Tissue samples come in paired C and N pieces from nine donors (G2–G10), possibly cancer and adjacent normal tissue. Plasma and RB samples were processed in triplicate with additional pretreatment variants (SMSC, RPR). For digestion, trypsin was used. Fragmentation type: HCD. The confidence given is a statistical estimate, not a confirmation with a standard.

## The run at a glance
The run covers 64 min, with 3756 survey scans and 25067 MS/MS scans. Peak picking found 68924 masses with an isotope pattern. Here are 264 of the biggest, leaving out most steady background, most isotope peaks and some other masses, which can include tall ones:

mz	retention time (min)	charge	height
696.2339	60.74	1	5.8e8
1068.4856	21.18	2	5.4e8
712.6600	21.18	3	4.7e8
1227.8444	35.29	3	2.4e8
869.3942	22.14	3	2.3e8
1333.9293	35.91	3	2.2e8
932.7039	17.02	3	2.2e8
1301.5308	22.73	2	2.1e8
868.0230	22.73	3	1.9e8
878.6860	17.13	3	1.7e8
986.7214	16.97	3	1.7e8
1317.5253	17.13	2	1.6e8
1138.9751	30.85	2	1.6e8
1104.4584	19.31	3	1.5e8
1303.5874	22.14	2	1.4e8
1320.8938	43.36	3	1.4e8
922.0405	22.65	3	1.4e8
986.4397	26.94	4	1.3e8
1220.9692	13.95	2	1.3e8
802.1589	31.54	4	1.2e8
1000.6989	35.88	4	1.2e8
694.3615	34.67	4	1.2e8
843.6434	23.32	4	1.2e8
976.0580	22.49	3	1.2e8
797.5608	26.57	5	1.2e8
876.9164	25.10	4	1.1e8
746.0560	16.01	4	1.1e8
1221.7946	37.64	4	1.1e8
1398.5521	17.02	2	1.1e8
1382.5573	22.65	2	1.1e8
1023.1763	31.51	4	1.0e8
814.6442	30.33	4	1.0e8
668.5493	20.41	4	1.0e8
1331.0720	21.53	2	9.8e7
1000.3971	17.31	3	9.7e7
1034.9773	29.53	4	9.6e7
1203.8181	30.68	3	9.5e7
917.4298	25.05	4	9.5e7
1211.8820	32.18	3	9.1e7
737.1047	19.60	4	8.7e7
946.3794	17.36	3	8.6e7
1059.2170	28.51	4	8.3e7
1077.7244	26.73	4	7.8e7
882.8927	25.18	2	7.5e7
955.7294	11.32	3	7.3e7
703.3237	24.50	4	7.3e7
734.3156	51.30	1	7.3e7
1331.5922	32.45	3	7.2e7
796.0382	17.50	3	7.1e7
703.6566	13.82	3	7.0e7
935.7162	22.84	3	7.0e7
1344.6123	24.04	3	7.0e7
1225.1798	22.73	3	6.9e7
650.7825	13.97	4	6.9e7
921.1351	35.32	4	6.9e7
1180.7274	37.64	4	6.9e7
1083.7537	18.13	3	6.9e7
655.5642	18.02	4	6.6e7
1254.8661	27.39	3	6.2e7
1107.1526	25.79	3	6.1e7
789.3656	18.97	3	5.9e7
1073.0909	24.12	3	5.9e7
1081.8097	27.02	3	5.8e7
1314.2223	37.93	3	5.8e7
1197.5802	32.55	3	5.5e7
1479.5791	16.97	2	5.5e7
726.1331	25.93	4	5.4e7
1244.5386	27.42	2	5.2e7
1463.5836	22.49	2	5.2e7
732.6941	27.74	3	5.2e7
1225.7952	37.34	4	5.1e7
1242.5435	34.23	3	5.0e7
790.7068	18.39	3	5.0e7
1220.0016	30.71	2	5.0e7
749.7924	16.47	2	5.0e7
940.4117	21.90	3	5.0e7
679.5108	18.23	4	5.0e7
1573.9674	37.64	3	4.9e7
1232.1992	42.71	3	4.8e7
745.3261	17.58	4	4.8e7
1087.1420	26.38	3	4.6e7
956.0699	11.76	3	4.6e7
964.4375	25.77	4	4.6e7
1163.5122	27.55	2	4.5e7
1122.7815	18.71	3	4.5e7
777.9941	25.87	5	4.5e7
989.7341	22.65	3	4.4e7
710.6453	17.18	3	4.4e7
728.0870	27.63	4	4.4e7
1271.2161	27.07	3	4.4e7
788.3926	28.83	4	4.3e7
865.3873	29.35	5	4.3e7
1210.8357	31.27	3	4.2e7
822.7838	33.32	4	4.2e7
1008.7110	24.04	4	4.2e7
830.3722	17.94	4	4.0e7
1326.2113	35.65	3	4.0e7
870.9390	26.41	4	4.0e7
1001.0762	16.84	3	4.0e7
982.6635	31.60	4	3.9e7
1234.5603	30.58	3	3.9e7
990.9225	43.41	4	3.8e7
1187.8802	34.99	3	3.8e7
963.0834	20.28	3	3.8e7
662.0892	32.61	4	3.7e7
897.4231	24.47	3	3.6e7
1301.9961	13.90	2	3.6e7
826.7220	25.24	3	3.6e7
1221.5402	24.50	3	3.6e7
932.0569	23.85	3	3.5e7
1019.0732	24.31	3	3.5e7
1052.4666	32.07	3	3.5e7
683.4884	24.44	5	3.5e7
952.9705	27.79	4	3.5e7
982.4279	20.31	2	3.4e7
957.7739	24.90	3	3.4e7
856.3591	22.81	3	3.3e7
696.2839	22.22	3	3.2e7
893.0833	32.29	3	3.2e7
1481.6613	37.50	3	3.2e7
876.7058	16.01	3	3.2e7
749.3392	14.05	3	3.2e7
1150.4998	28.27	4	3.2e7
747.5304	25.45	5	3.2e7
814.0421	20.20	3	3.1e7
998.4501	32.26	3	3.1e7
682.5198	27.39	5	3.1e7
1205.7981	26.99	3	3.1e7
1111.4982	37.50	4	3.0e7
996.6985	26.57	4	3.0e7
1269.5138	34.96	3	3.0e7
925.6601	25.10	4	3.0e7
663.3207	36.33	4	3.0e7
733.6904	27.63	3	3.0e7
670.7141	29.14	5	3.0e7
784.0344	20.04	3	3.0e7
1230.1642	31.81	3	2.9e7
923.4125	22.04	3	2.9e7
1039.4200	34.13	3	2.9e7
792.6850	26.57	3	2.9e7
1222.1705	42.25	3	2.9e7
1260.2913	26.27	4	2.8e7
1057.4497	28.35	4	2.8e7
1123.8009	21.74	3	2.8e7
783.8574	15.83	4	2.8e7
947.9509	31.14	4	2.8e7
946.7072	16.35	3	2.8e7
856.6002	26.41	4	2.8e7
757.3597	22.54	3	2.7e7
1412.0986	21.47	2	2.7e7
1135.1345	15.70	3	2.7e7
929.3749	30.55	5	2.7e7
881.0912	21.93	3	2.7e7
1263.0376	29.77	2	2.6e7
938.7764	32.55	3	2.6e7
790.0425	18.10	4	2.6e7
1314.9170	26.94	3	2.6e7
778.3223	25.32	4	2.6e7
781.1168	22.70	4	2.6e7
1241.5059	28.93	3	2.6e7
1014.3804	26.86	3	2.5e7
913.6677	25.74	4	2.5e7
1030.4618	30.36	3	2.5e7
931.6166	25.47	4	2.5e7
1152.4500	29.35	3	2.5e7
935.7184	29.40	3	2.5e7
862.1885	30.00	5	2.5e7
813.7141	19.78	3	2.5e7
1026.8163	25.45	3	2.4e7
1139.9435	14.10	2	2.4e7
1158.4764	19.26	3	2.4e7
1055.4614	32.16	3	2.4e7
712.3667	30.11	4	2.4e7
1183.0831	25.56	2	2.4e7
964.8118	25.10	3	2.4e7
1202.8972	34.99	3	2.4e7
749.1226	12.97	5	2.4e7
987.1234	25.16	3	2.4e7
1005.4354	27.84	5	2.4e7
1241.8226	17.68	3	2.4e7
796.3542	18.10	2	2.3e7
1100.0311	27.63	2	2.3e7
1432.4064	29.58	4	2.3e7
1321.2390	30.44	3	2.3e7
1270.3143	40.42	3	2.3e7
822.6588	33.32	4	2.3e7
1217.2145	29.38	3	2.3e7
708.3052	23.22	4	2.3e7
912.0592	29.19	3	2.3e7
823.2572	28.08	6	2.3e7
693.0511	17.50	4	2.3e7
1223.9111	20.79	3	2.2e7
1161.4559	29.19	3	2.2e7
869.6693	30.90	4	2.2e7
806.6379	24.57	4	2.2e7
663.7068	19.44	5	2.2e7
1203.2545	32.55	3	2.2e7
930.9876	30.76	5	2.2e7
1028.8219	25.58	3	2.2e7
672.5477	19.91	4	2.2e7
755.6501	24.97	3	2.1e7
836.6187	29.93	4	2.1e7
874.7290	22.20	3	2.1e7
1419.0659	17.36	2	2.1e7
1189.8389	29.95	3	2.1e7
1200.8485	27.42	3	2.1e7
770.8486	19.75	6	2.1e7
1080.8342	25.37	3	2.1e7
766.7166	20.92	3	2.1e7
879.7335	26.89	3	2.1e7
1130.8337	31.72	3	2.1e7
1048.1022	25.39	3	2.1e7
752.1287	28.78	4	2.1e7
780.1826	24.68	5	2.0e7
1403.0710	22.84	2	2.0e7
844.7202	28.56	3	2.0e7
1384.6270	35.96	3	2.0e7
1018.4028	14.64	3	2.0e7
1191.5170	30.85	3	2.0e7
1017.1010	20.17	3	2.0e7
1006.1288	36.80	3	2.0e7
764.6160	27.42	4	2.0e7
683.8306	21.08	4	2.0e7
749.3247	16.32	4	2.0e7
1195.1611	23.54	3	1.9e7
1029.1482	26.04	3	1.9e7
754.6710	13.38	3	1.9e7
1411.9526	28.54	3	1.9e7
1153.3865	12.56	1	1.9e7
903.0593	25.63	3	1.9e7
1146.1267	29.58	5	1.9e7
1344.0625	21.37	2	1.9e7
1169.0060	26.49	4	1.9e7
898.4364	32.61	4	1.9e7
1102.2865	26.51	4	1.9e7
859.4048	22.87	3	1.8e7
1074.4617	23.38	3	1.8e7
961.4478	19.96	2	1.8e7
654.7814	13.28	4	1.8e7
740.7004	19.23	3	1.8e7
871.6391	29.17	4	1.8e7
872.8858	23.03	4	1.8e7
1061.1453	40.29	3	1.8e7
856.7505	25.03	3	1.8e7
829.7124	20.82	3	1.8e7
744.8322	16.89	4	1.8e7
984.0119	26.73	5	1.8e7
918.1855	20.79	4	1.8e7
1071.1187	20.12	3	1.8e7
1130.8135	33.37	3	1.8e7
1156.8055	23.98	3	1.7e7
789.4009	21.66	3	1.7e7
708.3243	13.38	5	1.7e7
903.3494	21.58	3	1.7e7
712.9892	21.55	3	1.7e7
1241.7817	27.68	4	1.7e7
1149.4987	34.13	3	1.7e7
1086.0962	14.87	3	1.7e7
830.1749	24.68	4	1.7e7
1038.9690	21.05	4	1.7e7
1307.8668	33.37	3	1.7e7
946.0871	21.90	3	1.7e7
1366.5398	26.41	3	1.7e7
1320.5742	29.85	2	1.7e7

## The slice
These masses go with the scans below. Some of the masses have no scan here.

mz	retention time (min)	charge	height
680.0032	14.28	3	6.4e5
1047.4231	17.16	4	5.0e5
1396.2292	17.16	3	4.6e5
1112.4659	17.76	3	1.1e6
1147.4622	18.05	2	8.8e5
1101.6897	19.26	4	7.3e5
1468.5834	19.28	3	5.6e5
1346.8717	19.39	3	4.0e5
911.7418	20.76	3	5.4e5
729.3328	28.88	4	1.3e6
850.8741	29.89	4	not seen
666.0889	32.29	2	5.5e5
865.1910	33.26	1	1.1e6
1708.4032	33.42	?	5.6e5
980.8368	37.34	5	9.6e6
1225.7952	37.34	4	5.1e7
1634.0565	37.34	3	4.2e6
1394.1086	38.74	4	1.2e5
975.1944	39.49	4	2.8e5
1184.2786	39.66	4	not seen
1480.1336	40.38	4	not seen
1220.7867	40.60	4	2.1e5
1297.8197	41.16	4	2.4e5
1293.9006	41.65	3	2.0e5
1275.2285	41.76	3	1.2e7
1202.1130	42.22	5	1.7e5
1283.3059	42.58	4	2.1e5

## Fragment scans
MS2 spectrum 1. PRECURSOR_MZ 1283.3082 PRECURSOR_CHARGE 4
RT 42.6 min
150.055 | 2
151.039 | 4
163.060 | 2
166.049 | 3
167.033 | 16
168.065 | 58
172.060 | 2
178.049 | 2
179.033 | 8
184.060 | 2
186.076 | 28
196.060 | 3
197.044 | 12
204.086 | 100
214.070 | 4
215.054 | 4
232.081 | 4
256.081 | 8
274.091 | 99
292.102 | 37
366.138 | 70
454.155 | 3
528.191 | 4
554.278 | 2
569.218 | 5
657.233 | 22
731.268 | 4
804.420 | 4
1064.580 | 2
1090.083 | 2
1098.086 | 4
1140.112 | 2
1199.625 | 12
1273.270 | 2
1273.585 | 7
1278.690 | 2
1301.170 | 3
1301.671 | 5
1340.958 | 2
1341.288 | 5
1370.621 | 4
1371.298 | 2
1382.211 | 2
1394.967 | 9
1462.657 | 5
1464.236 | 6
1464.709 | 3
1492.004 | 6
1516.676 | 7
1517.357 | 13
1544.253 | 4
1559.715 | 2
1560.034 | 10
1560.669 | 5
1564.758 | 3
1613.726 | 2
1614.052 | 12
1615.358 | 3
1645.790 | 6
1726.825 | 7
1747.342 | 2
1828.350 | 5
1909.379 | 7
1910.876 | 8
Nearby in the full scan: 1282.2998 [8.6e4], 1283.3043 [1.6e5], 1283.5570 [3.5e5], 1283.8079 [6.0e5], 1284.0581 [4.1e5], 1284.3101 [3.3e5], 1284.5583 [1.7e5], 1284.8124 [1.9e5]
Match: LGSFEGLVN(+2935.04)LTFIHLQHNR
How sure: 90%
Explained peaks: HexNAc-2H2O = 168.065, HexNAc-H2O = 186.076, HexNAc = 204.086, NeuAc-H2O = 274.091, NeuAc = 292.102, HexHexNAc = 366.138, Hex2HexNAc = 528.191, y4 = 554.278, HexHexNAcNeuAc = 657.233, y6 = 804.420, y8 = 1064.580, Y0++ = 1098.086, Y1++ = 1199.625, b12 = 1278.690, Y2++ = 1301.170, Y2++ 13C = 1301.671, Y3++ = 1382.211, Y5++ = 1544.253

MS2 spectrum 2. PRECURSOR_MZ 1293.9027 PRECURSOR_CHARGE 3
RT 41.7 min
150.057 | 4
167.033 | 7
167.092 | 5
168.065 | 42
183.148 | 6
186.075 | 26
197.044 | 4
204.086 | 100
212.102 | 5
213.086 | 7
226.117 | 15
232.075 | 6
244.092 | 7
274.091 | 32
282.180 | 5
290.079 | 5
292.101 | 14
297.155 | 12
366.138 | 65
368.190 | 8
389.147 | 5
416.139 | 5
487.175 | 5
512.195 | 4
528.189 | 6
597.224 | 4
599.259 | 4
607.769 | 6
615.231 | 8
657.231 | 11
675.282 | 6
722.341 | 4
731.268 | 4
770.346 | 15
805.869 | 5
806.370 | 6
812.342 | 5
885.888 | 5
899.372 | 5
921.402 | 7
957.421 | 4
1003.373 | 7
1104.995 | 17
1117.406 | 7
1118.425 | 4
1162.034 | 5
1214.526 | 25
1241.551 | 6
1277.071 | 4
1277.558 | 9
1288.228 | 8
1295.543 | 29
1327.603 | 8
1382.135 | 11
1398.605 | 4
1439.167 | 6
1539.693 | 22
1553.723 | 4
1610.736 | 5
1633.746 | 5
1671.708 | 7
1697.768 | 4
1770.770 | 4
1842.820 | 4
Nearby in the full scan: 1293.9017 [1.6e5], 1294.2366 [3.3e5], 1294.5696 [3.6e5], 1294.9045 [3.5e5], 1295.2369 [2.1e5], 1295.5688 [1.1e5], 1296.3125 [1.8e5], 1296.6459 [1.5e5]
Match: GDQDAGAC(+57.02)EVNPLAC(+57.02)LPQAAAC(+57.02)APDLPAFSHGGFSH(+57.02)N
How sure: 35%
Explained peaks: int. DAG = 244.092, int. PLA = 282.180, int. PQA = 297.155, int. PQAA = 368.190, int. C(+57.02)EV = 389.147, b4 = 416.139, b5 = 487.175, b7-H2O = 597.224, y11-NH3++ = 599.259, y11++ = 607.769, b7 = 615.231, y6 = 675.282, y14++ = 770.346, y15++ = 805.869, y15++ 13C = 806.370, y7 = 812.342, y16++ = 885.888, y8 = 899.372, y17++ = 921.402, b10 = 1003.373, y21++ = 1104.995, b11 = 1117.406, y11 = 1214.526, y23++ = 1241.551, y24++ = 1277.071, precursor-NH3+++ = 1288.228, y12 = 1327.603, y26++ = 1382.135, b14 = 1398.605, y27++ = 1439.167, y14 = 1539.693, y15 = 1610.736, b16 = 1671.708, y16 = 1770.770

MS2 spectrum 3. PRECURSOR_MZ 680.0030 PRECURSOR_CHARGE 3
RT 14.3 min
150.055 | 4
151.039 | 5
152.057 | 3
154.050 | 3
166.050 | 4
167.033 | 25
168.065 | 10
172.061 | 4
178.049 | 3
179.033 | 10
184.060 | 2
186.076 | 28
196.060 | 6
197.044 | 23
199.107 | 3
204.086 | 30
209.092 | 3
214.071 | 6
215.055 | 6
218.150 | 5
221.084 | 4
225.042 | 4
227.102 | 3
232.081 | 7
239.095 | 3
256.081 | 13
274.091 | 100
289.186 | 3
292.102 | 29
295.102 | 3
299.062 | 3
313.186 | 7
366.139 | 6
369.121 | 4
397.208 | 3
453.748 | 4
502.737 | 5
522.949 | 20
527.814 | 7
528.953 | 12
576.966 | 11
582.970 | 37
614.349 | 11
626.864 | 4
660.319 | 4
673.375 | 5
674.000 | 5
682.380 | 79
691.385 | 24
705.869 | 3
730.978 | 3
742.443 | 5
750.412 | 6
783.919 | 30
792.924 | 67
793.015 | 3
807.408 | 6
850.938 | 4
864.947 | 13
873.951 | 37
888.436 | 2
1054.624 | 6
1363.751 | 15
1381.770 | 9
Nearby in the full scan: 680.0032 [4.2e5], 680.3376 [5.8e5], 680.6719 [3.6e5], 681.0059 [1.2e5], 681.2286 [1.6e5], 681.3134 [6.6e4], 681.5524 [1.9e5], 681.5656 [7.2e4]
Match: EPTPSKKPVEAAK, carrying O-linked sugar of composition HexNAc1Hex1NeuAc1 (+656.228 Da) at an undetermined site
How sure: 90%
Explained peaks: HexNAc-2H2O = 168.065, HexNAc-H2O = 186.076, a2 = 199.107, HexNAc = 204.086, b2-H2O = 209.092, y2 = 218.150, b2 = 227.102, NeuAc-H2O = 274.091, y3 = 289.186, NeuAc = 292.102, int. PSK = 313.186, HexHexNAc = 366.139, int. PVEA = 397.208, y10++ = 527.814, Y1+++ = 528.953, y6 = 614.349, y12++ = 626.864, Y0++ = 691.385, y7 = 742.443, b7-H2O = 750.412, Y1++ = 792.924, y10 = 1054.624, Y0 = 1381.770

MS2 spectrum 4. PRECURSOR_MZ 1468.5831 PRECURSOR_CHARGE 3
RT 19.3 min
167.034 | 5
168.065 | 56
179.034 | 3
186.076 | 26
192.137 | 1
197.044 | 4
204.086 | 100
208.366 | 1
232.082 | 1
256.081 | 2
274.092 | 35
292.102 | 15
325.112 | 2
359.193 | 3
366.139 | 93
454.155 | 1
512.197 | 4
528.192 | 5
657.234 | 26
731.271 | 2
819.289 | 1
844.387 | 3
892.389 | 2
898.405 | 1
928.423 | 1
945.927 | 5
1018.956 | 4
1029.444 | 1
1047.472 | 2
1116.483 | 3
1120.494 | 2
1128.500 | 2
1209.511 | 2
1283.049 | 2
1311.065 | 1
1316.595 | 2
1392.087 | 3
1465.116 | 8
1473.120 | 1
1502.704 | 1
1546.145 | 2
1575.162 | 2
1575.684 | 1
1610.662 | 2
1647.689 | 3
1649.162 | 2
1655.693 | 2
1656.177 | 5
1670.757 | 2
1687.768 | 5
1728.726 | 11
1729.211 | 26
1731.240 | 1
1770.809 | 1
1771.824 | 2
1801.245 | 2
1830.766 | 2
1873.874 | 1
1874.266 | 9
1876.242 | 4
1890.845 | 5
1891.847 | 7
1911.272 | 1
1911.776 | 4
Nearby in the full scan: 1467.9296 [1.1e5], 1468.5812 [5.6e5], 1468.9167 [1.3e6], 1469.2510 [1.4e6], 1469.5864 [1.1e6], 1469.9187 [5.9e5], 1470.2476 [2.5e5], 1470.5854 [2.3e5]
Match: NASVSISHNSC(+57.02)TAPDK with an N-glycan of composition HexNAc5Hex6Fuc1NeuAc2 (+2715.963 Da); the site is not settled
How sure: 90%
Explained peaks: HexNAc-2H2O = 168.065, HexNAc-H2O = 186.076, HexNAc = 204.086, NeuAc-H2O = 274.092, NeuAc = 292.102, y3 = 359.193, HexHexNAc = 366.139, HexHexNAcFuc = 512.197, Hex2HexNAc = 528.192, HexHexNAcNeuAc = 657.234, Y0++ = 844.387, y8 = 892.389, Y1++ = 945.927, Y1+Fuc++ = 1018.956, y9 = 1029.444, Y2++ = 1047.472, y10 = 1116.483, Y2+Fuc++ = 1120.494, Y3++ = 1128.500, Y4++ = 1209.511, y12 = 1316.595, y14 = 1502.704, Y0 = 1687.768, Y1 = 1890.845, Y1 13C = 1891.847

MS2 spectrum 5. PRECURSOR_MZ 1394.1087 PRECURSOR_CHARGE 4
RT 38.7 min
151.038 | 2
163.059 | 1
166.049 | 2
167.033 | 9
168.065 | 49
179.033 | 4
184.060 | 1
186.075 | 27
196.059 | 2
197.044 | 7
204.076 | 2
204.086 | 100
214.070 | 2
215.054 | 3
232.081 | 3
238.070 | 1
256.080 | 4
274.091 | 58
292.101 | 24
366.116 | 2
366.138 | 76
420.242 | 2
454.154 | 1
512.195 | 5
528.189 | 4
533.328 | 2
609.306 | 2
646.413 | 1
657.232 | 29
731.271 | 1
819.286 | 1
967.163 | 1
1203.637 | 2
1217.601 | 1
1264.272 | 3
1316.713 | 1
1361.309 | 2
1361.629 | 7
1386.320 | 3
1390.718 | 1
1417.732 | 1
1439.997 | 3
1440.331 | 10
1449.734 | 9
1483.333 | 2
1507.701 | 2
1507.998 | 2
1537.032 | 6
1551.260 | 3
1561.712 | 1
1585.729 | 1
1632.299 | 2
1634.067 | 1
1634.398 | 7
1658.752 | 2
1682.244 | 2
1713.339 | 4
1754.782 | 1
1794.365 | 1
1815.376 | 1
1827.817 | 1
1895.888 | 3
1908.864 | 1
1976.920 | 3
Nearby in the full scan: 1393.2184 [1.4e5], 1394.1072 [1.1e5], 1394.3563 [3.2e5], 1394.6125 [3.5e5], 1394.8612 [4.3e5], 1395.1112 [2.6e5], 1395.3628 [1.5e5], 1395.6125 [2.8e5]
Match: M(+15.99)VSHHN(+2878.02)LTTGATLINEQWLLTTAK
How sure: 90%
Explained peaks: HexNAc-2H2O = 168.065, HexNAc-H2O = 186.075, HexNAc = 204.086, NeuAc-H2O = 274.091, NeuAc = 292.101, HexHexNAc = 366.138, y4 = 420.242, HexHexNAcFuc = 512.195, Hex2HexNAc = 528.189, y5 = 533.328, y6 = 646.413, HexHexNAcNeuAc = 657.232, y10 = 1203.637, y11 = 1316.713, Y1++ = 1449.734, Y2++ = 1551.260, Y3++ = 1632.299, Y4++ = 1713.339, Y5++ = 1794.365

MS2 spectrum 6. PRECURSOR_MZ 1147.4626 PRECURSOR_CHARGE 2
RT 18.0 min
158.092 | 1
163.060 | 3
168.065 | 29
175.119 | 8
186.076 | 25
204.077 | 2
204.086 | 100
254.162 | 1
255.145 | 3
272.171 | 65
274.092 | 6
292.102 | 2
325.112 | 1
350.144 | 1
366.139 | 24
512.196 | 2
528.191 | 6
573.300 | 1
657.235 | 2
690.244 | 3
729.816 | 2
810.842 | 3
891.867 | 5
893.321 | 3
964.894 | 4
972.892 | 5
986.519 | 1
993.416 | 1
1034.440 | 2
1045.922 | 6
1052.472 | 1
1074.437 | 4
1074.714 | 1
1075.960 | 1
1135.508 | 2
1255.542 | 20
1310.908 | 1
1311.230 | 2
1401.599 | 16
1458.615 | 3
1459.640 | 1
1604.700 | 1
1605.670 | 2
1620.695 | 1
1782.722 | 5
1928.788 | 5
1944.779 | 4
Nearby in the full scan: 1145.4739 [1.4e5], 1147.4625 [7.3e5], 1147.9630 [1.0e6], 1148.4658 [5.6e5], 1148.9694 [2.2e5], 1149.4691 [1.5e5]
Match: SYNDSVDPR carrying about 1241 Da of N-glycan of unsettled composition
How sure: 90%
Explained peaks: y1-NH3 = 158.092, HexNAc-2H2O = 168.065, y1 = 175.119, HexNAc-H2O = 186.076, HexNAc = 204.086, y2-H2O = 254.162, y2-NH3 = 255.145, y2 = 272.171, HexHexNAc = 366.139, HexHexNAcFuc = 512.196, Hex2HexNAc = 528.191, y5 = 573.300, Y2++ = 729.816, Y3++ = 810.842, Y4++ = 891.867, Y5++ = 972.892, Y0 = 1052.472, Y1 = 1255.542, Y1+Fuc = 1401.599, Y2 = 1458.615, Y2+Fuc = 1604.700, Y3 = 1620.695, Y4 = 1782.722, Y5 = 1944.779

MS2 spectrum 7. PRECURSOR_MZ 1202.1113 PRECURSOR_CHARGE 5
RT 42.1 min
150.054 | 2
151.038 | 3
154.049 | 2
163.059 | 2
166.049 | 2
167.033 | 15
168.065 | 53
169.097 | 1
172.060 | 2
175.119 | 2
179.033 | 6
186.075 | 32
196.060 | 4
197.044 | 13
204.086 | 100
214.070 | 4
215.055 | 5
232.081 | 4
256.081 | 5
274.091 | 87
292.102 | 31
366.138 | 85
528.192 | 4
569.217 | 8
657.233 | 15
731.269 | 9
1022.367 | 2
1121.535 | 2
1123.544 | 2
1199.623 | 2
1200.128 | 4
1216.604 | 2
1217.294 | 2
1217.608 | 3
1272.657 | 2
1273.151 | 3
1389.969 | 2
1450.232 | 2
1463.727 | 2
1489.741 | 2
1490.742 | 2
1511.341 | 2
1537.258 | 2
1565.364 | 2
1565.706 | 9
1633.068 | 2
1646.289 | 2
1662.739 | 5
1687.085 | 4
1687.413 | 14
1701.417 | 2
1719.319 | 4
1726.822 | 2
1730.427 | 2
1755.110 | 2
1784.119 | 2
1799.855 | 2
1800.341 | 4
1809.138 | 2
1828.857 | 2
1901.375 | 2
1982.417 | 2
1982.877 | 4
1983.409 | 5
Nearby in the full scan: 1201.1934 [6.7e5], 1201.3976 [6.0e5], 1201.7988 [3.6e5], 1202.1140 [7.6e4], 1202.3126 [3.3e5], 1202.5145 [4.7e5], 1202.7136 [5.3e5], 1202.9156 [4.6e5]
Match: no confident match

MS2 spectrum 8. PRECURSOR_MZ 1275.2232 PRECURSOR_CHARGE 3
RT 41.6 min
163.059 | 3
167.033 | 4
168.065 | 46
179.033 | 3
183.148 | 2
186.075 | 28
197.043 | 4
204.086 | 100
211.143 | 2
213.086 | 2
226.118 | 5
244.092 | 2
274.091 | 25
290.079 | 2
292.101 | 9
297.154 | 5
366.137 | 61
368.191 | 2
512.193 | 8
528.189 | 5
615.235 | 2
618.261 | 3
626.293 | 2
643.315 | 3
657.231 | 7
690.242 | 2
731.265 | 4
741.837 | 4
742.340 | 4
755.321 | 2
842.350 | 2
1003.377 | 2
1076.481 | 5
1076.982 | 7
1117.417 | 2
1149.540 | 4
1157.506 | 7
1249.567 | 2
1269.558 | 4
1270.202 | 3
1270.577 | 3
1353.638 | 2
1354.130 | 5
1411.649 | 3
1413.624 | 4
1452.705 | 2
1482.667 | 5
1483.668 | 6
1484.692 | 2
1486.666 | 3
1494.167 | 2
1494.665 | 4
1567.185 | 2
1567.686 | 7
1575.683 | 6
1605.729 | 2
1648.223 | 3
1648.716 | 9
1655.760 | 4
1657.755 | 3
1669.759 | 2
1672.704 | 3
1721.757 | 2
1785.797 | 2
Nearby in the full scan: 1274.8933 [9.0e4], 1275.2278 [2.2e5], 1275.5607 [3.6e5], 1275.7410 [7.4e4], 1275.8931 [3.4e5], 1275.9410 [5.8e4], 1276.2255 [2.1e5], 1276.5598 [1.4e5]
Match: GDQDAGAC(+57.02)EVNPLAC(+57.02)LPQ(+0.98)AAAC(+57.02)APDLPAFSHGGFSHN
How sure: 35%
Other candidates: GDQDAGAC(+57.02)EVN(+0.98)PLAC(+57.02)LPQAAAC(+57.02)APDLPAFSHGGFSHN (30%); GDQDAGAC(+57.02)EVNPLAC(+57.02)LPQAAAC(+57.02)APDLPAFSHGGFSHN as its M+1 isotope (10%)
Explained peaks for the leading candidate: b7 = 615.235, y6 = 618.261, y14++ = 741.837, y14++ 13C = 742.340, y7 = 755.321, y8 = 842.350, b10 = 1003.377, y21++ = 1076.982, b11 = 1117.417, y11 = 1157.506, precursor-NH3+++ = 1269.558, y12 = 1270.577, y26++ = 1354.130, y14 = 1482.667, y14 13C = 1483.668

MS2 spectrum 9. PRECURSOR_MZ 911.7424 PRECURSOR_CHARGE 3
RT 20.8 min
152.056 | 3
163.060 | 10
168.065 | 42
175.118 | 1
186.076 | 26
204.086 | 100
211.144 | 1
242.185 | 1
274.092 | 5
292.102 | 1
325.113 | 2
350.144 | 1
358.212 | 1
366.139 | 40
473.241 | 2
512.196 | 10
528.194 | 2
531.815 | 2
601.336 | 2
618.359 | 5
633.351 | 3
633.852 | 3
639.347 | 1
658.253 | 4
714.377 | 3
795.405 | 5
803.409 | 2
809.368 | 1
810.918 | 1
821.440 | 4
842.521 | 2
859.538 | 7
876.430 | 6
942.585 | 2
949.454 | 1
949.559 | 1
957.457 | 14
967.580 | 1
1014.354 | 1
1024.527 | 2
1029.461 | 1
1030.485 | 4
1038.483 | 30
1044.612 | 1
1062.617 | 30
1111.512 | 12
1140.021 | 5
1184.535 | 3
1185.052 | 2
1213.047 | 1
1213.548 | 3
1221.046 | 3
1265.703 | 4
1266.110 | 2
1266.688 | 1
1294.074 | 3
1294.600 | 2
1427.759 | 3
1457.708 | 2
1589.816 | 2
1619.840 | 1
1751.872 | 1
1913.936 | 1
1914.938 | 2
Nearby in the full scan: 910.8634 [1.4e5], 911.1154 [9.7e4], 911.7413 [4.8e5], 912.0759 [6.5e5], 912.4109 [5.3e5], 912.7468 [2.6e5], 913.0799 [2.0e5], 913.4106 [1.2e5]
Match: no confident match

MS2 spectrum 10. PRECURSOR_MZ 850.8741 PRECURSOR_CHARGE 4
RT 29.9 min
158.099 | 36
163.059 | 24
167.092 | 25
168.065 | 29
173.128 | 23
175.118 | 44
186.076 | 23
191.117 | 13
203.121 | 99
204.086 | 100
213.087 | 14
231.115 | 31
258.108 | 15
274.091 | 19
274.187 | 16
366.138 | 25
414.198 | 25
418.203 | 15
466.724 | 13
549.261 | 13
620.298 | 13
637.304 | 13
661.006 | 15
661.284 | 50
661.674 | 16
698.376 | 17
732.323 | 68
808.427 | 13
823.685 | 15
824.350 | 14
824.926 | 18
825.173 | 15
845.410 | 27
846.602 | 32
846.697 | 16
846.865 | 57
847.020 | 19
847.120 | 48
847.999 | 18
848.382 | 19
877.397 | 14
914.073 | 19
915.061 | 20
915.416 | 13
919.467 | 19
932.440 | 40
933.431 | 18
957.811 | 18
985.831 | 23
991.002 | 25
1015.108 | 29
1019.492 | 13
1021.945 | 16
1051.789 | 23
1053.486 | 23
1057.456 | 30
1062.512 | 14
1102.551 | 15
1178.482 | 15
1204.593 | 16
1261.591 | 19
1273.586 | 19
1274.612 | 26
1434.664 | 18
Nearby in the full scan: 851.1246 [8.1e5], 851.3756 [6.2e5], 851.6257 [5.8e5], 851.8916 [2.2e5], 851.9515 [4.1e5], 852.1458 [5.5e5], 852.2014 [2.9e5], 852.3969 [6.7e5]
Match: no reliable match

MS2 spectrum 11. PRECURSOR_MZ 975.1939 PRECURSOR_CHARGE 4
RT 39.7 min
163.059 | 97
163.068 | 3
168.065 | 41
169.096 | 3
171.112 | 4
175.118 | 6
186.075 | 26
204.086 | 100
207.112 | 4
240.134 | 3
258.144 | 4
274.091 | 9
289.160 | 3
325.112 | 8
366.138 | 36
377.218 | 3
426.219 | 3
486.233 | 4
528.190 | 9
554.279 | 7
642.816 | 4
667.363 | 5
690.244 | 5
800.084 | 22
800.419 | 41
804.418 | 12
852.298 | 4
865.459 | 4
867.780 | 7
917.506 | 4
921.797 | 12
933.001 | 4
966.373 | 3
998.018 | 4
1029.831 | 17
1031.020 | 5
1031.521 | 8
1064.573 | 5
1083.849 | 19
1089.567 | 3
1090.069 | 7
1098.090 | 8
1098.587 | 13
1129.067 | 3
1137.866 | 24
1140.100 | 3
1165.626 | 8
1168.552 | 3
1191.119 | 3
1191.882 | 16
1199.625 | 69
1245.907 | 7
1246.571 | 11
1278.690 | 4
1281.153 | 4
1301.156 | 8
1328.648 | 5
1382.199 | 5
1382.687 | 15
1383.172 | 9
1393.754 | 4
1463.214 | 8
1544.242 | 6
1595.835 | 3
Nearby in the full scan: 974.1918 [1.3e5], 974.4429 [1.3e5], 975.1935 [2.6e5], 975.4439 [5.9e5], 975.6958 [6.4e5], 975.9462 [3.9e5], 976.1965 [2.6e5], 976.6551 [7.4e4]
Match: LGSFEGLVNLTFIHLQHNR carrying about 1703 Da of N-glycan of unsettled composition
How sure: 90%
Explained peaks: HexNAc-2H2O = 168.065, b2 = 171.112, y1 = 175.118, HexNAc-H2O = 186.075, HexNAc = 204.086, b3-H2O = 240.134, b3 = 258.144, y2 = 289.160, HexHexNAc = 366.138, y3 = 426.219, Hex2HexNAc = 528.190, y4 = 554.279, y5 = 667.363, Y1+++ = 800.084, Y1+++ 13C = 800.419, y6 = 804.418, Y2+++ = 867.780, y7 = 917.506, Y3+++ = 921.797, Y5+++ = 1029.831, y8 = 1064.573, Y0++ = 1098.090, Y0++ 13C = 1098.587, y9 = 1165.626, Y1++ = 1199.625, Y2++ = 1301.156, Y3++ = 1382.199, Y4++ = 1463.214, Y5++ = 1544.242

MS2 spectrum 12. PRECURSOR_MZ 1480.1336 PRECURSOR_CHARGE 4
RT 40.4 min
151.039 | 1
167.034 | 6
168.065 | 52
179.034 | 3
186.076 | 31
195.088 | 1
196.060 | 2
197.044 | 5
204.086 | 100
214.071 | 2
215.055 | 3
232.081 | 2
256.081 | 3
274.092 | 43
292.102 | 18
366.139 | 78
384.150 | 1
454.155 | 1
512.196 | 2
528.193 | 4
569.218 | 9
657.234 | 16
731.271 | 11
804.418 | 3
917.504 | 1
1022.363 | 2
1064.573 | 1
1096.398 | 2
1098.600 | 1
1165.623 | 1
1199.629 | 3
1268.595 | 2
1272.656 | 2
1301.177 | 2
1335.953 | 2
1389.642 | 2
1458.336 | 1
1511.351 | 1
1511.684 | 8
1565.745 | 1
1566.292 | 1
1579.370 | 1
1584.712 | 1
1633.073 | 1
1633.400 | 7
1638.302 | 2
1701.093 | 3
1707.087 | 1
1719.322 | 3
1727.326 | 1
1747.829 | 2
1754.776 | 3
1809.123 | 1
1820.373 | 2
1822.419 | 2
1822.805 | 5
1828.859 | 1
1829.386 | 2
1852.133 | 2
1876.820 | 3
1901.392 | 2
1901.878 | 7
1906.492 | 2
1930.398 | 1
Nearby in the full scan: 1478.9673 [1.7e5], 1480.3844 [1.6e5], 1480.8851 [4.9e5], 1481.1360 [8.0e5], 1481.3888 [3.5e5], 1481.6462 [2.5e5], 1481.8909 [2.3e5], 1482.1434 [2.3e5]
Match: LGSFEGLVNLTFIHLQHNR carrying about 3721 Da of N-glycan of unsettled composition, taking the precursor as the M+1 isotope peak
How sure: 90%
Explained peaks: HexNAc-2H2O = 168.065, HexNAc-H2O = 186.076, HexNAc = 204.086, NeuAc-H2O = 274.092, NeuAc = 292.102, HexHexNAc = 366.139, HexHexNAcFuc = 512.196, Hex2HexNAc = 528.193, HexHexNAcNeuAc = 657.234, y6 = 804.418, y7 = 917.504, y8 = 1064.573, y9 = 1165.623, Y1++ = 1199.629, Y1+Fuc++ = 1272.656, Y2++ = 1301.177

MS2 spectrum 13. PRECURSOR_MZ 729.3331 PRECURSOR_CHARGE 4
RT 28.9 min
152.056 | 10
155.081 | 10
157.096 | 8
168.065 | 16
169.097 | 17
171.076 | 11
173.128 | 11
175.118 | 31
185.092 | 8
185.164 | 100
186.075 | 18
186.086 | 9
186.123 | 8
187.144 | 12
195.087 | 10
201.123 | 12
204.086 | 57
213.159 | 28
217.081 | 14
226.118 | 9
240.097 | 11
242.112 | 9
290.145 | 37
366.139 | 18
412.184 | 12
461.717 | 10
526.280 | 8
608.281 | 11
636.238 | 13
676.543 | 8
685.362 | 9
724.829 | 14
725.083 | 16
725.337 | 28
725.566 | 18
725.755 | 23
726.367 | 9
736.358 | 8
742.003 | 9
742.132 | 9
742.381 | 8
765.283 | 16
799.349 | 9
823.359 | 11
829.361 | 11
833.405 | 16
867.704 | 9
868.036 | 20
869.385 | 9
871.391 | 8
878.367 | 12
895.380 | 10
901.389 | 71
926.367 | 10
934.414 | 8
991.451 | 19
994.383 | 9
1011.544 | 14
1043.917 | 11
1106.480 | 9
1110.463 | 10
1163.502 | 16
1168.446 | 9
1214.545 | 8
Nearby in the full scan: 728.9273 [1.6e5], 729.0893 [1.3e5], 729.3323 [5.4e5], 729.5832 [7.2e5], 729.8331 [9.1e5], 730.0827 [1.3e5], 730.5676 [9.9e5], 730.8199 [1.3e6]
Match: LVTDLTK(+57.02)VHTEC(+57.02)C(+57.02)HGDLLEC(+57.02)ADDR
How sure: 60%
Other candidates: LVTD(+57.02)LTKVHTEC(+57.02)C(+57.02)HGDLLEC(+57.02)ADDR (10%)
Too few site-determining ions to place the modification firmly.
Explained peaks for the leading candidate: int. VT-CO = 173.128, y1 = 175.118, a2 = 185.164, int. HG = 195.087, int. VT = 201.123, b2 = 213.159, int. TD = 217.081, y2 = 290.145, y5 = 636.238, precursor-H2O++++ = 724.829, precursor-NH3++++ = 725.083, precursor-NH3++++ 13C = 725.337, y6 = 765.283, y20+++ = 829.361, y21+++ = 867.704, y21+++ 13C = 868.036, y7 = 878.367, y22+++ = 901.389, y23+++ = 934.414, y8 = 991.451, y16++ = 994.383, y17++ = 1043.917, y9 = 1106.480, y10 = 1163.502

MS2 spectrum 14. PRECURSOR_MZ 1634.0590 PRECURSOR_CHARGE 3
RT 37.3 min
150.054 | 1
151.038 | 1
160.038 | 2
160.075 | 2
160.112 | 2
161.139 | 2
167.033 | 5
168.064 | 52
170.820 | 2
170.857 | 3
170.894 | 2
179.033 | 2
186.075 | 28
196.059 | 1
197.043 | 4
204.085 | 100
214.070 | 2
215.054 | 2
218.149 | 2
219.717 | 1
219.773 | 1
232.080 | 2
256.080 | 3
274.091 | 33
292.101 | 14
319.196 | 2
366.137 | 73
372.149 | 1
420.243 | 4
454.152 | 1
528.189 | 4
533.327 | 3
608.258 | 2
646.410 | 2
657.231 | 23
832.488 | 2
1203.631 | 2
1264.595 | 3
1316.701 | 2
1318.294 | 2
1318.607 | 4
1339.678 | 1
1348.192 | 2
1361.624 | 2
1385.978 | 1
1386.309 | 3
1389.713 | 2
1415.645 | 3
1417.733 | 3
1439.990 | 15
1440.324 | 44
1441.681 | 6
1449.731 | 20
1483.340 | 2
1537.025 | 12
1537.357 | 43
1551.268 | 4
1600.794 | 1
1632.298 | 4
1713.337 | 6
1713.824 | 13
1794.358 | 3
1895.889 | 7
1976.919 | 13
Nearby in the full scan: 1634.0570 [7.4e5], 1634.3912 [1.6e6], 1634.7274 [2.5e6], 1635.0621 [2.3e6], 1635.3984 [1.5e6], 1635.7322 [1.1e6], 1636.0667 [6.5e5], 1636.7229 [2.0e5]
Match: M(+15.99)VSHHN(+2204.77)LTTGATLINEQWLLTTAK
How sure: 90%
Explained peaks: HexNAc-2H2O = 168.064, HexNAc-H2O = 186.075, HexNAc = 204.085, y2 = 218.149, NeuAc-H2O = 274.091, NeuAc = 292.101, y3 = 319.196, HexHexNAc = 366.137, int. NEQ = 372.149, y4 = 420.243, Hex2HexNAc = 528.189, y5 = 533.327, b5 = 608.258, y6 = 646.410, HexHexNAcNeuAc = 657.231, y7 = 832.488, y10 = 1203.631, Y0++ = 1348.192, Y1++ = 1449.731, Y2++ = 1551.268, Y3++ = 1632.298, Y5++ = 1794.358

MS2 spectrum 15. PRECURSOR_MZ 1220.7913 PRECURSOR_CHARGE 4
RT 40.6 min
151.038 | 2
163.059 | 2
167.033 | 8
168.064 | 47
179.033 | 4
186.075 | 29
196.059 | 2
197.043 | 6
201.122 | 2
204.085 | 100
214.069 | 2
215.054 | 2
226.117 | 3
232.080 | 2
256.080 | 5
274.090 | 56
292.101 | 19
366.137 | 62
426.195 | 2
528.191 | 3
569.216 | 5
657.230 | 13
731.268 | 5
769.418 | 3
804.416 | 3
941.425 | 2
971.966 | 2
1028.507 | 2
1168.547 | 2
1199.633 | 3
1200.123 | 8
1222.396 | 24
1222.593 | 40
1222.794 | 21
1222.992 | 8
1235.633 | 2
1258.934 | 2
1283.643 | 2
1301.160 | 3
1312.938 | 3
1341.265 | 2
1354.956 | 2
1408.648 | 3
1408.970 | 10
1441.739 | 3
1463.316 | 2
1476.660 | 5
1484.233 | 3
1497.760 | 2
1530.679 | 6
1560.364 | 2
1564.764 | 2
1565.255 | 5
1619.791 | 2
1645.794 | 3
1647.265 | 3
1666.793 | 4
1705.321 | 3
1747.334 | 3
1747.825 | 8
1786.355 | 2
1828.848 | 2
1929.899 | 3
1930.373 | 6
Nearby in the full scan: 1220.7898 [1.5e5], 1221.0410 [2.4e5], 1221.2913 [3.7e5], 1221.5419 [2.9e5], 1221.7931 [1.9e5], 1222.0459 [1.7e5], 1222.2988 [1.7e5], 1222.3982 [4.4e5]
Match: no confident match

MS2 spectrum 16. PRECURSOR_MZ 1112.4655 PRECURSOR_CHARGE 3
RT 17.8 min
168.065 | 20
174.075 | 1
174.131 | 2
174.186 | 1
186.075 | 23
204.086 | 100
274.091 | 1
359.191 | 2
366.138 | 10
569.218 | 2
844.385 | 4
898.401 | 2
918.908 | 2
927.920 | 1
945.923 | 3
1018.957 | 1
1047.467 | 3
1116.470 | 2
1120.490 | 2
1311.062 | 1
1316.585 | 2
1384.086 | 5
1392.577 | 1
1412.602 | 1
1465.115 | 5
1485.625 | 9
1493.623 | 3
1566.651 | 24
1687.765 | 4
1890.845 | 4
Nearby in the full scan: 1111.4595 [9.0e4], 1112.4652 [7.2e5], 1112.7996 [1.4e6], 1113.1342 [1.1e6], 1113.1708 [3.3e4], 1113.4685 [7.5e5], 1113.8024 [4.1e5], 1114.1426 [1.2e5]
Match: NASVSISHNSC(+57.02)TAPDK and an N-glycan of composition HexNAc5Hex3Fuc1 (+1647.613 Da), position not fixed by the fragments
How sure: 90%
Explained peaks: HexNAc-2H2O = 168.065, HexNAc-H2O = 186.075, HexNAc = 204.086, y3 = 359.191, HexHexNAc = 366.138, Y0++ = 844.385, Y1++ = 945.923, Y1+Fuc++ = 1018.957, Y2++ = 1047.467, y10 = 1116.470, Y2+Fuc++ = 1120.490, y12 = 1316.585, Y0 = 1687.765, Y1 = 1890.845

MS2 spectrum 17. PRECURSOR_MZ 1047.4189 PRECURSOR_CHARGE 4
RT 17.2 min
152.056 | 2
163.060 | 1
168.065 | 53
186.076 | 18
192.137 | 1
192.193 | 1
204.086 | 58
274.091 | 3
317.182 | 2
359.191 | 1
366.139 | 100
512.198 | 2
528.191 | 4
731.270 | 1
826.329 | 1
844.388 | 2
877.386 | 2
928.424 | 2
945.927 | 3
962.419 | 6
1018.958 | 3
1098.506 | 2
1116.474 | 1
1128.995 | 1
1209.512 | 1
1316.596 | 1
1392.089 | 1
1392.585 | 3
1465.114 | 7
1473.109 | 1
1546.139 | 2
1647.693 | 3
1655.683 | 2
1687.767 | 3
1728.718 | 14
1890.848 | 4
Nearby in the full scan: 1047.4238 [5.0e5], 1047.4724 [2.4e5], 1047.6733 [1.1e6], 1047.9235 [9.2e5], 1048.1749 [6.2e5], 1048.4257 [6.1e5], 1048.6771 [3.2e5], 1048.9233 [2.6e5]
Match: NASVSISHNSC(+57.02)TAPDK, glycosylated (about 2499 Da of glycan, composition uncertain)
How sure: 90%
Explained peaks: HexNAc-2H2O = 168.065, HexNAc-H2O = 186.076, HexNAc = 204.086, y3 = 359.191, HexHexNAc = 366.139, HexHexNAcFuc = 512.198, Hex2HexNAc = 528.191, Y0++ = 844.388, Y1++ = 945.927, Y1+Fuc++ = 1018.958, y10 = 1116.474, Y4++ = 1209.512, y12 = 1316.596, Y0 = 1687.767, Y1 = 1890.848

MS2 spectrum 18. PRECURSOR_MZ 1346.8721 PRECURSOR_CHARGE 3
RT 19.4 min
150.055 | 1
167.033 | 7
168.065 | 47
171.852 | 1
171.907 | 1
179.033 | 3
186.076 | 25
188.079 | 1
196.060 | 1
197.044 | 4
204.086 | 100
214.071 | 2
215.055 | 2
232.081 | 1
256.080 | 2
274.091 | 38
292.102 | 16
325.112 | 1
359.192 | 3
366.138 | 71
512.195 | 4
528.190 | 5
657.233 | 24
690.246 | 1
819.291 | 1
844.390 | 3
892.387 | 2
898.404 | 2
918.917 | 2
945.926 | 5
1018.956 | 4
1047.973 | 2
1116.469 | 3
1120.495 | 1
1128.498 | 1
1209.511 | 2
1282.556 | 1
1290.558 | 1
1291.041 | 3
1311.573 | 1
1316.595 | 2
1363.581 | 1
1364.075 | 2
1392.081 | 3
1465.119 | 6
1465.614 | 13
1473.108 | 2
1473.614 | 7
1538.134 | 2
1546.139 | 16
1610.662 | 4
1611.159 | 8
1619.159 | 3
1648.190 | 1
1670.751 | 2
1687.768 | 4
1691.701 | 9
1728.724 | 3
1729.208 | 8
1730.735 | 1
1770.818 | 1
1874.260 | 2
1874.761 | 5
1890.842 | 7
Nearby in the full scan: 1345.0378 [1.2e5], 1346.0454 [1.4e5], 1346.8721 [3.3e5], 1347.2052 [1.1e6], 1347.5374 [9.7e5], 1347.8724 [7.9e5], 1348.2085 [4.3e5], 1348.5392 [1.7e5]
Match: NASVSISHNSC(+57.02)TAPDK with an N-glycan of composition HexNAc4Hex5Fuc1NeuAc2 (+2350.830 Da); the site is not settled
How sure: 90%
Explained peaks: HexNAc-2H2O = 168.065, HexNAc-H2O = 186.076, HexNAc = 204.086, NeuAc-H2O = 274.091, NeuAc = 292.102, y3 = 359.192, HexHexNAc = 366.138, HexHexNAcFuc = 512.195, Hex2HexNAc = 528.190, HexHexNAcNeuAc = 657.233, Y0++ = 844.390, y8 = 892.387, Y1++ = 945.926, Y1+Fuc++ = 1018.956, y10 = 1116.469, Y2+Fuc++ = 1120.495, Y3++ = 1128.498, Y4++ = 1209.511, Y5++ = 1290.558, b13-H2O = 1311.573, y12 = 1316.595, Y0 = 1687.768, Y1 = 1890.842

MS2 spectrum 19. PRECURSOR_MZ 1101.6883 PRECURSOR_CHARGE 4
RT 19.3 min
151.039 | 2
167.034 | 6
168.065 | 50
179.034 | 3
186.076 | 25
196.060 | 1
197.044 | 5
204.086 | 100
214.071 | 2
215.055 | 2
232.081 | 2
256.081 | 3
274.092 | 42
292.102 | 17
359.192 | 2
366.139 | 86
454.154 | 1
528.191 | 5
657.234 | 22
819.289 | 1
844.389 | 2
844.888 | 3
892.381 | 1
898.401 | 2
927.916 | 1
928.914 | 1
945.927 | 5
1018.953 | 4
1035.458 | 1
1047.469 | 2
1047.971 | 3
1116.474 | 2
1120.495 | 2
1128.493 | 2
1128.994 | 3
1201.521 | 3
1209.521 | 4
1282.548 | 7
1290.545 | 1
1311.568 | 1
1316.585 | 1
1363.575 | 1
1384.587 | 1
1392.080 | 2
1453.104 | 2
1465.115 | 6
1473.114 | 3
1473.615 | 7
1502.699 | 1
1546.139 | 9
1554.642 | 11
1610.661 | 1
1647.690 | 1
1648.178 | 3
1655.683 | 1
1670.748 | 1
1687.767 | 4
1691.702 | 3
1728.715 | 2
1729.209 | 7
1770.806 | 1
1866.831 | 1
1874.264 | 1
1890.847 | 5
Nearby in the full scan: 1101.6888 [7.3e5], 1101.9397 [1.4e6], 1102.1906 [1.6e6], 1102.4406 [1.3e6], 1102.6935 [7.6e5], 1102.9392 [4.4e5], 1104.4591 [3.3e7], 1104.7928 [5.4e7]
Match: NASVSISHNSC(+57.02)TAPDK with an N-glycan of composition HexNAc5Hex6Fuc1NeuAc2 (+2715.963 Da) (unlocalised)
How sure: 90%
Explained peaks: HexNAc-2H2O = 168.065, HexNAc-H2O = 186.076, HexNAc = 204.086, NeuAc-H2O = 274.092, NeuAc = 292.102, y3 = 359.192, HexHexNAc = 366.139, Hex2HexNAc = 528.191, HexHexNAcNeuAc = 657.234, Y0++ = 844.389, Y0++ 13C = 844.888, y8 = 892.381, Y1++ = 945.927, Y1+Fuc++ = 1018.953, Y2++ = 1047.469, Y2++ 13C = 1047.971, y10 = 1116.474, Y2+Fuc++ = 1120.495, Y3++ = 1128.493, Y3++ 13C = 1128.994, Y4++ = 1209.521, Y5++ = 1290.545, b13-H2O = 1311.568, y12 = 1316.585, y14 = 1502.699, Y0 = 1687.767, Y1 = 1890.847

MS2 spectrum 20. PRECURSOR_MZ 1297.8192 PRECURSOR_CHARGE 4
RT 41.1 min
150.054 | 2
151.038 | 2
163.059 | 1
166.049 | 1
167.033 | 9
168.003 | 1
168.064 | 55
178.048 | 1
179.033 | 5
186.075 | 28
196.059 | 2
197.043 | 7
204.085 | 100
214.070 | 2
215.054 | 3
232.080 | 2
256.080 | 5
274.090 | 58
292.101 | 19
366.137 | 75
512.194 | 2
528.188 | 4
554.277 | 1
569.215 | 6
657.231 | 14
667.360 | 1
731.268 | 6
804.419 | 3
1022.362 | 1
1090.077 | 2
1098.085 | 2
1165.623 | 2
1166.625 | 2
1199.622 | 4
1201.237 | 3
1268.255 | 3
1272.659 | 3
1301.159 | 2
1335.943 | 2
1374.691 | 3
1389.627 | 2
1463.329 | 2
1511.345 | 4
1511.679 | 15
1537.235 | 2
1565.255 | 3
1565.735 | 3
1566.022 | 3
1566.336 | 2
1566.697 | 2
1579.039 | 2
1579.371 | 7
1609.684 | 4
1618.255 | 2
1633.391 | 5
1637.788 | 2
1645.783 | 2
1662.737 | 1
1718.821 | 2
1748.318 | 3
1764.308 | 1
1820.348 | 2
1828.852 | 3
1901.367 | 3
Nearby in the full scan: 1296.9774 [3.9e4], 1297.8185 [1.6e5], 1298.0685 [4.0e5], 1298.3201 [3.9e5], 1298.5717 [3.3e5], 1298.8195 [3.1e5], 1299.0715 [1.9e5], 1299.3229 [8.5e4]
Match: LGSFEGLVN(+2993.08)LTFIHLQHNR
How sure: 90%
Explained peaks: HexNAc-2H2O = 168.064, HexNAc-H2O = 186.075, HexNAc = 204.085, NeuAc-H2O = 274.090, NeuAc = 292.101, HexHexNAc = 366.137, HexHexNAcFuc = 512.194, Hex2HexNAc = 528.188, y4 = 554.277, HexHexNAcNeuAc = 657.231, y5 = 667.360, y6 = 804.419, Y0++ = 1098.085, y9 = 1165.623, y9 13C = 1166.625, Y1++ = 1199.622, Y1+Fuc++ = 1272.659, Y2++ = 1301.159

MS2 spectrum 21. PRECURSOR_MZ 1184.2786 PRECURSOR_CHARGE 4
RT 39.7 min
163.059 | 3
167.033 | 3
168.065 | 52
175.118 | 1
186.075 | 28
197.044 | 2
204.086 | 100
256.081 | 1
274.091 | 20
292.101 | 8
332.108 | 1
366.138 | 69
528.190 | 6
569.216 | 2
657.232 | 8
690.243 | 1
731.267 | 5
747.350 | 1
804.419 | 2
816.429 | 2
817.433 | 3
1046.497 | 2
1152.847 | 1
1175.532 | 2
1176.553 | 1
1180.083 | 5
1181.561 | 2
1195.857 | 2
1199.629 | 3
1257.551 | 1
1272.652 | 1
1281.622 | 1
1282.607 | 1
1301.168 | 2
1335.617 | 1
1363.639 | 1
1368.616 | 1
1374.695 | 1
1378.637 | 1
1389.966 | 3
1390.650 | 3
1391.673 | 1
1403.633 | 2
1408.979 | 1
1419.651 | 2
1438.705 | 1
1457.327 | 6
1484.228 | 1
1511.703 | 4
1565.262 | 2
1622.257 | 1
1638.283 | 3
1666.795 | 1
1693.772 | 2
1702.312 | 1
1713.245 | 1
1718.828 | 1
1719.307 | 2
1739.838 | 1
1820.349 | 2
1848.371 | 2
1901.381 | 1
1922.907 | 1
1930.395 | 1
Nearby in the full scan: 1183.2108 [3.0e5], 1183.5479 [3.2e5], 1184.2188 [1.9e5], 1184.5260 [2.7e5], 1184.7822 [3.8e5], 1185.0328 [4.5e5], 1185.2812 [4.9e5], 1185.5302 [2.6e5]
Match: unidentified

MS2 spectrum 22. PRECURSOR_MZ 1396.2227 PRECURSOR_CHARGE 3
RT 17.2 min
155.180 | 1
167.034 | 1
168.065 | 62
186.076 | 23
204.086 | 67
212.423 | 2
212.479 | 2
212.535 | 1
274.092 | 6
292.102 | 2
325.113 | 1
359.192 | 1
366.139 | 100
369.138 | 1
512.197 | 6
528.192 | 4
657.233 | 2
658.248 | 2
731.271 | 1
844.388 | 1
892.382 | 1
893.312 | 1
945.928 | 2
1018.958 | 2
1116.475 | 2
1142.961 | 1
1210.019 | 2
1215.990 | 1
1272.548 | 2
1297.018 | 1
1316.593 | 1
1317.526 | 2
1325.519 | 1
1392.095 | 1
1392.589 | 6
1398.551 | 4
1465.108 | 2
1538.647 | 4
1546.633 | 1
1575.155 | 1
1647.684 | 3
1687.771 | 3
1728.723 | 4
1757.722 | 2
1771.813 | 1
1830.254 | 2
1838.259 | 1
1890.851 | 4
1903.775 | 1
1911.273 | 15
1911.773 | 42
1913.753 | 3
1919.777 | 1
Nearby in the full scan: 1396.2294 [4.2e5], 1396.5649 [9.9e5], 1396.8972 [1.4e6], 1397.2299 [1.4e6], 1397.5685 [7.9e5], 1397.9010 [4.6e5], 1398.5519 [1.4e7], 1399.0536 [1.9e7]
Match: NASVSISHNSC(+57.02)TAPDK plus an N-glycan near 2499 Da; its composition is open
How sure: 90%
Explained peaks: HexNAc-2H2O = 168.065, HexNAc-H2O = 186.076, HexNAc = 204.086, y3 = 359.192, HexHexNAc = 366.139, HexHexNAcFuc = 512.197, Hex2HexNAc = 528.192, Y0++ = 844.388, y8 = 892.382, Y1++ = 945.928, Y1+Fuc++ = 1018.958, y10 = 1116.475, y12 = 1316.593, Y0 = 1687.771, Y1 = 1890.851

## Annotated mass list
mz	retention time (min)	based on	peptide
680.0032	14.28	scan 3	EPTPSKKPVEAAK and O-linked sugar of composition HexNAc1Hex1NeuAc1 (+656.228 Da), position not fixed by the fragments
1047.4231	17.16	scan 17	NASVSISHNSC(+57.02)TAPDK plus an N-glycan near 2499 Da; its composition is open
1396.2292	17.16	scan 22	NASVSISHNSC(+57.02)TAPDK carrying about 2499 Da of N-glycan of unsettled composition
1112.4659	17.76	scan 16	NASVSISHNSC(+57.02)TAPDK plus an N-glycan of composition HexNAc5Hex3Fuc1 (+1647.613 Da), site not determined
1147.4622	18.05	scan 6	SYNDSVDPR plus an N-glycan near 1241 Da; its composition is open
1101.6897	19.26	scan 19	NASVSISHNSC(+57.02)TAPDK, carrying an N-glycan of composition HexNAc5Hex6Fuc1NeuAc2 (+2715.963 Da) at an undetermined site
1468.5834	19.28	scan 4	NASVSISHNSC(+57.02)TAPDK + an N-glycan of composition HexNAc5Hex6Fuc1NeuAc2 (+2715.963 Da) (site open)
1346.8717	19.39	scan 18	NASVSISHNSC(+57.02)TAPDK with an N-glycan of composition HexNAc4Hex5Fuc1NeuAc2 (+2350.830 Da) (unlocalised)
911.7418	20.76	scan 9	unassigned
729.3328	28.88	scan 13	LVTDLTK(+57.02)VHTEC(+57.02)C(+57.02)HGDLLEC(+57.02)ADDR (uncertain)
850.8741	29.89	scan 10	unassigned
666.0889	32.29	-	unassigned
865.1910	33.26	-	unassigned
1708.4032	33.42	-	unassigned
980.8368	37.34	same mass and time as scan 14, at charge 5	M(+15.99)VSHHN(+2204.77)LTTGATLINEQWLLTTAK
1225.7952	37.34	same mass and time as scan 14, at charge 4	M(+15.99)VSHHN(+2204.77)LTTGATLINEQWLLTTAK
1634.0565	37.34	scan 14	M(+15.99)VSHHN(+2204.77)LTTGATLINEQWLLTTAK
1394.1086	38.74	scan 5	M(+15.99)VSHHN(+2878.02)LTTGATLINEQWLLTTAK
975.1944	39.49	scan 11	LGSFEGLVNLTFIHLQHNR plus an N-glycan near 1703 Da; its composition is open
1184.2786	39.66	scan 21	unassigned
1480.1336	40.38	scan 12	LGSFEGLVNLTFIHLQHNR with an N-glycan of about 3721 Da, composition not settled, taking the precursor as the M+1 isotope peak
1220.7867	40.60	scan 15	unassigned
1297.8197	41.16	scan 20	LGSFEGLVN(+2993.08)LTFIHLQHNR
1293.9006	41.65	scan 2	GDQDAGAC(+57.02)EVNPLAC(+57.02)LPQAAAC(+57.02)APDLPAFSHGGFSH(+57.02)N (only a guess)
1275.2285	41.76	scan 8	GDQDAGAC(+57.02)EVNPLAC(+57.02)LPQ(+0.98)AAAC(+57.02)APDLPAFSHGGFSHN (only a guess)
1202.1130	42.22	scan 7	unassigned
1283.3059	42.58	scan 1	LGSFEGLVN(+2935.04)LTFIHLQHNR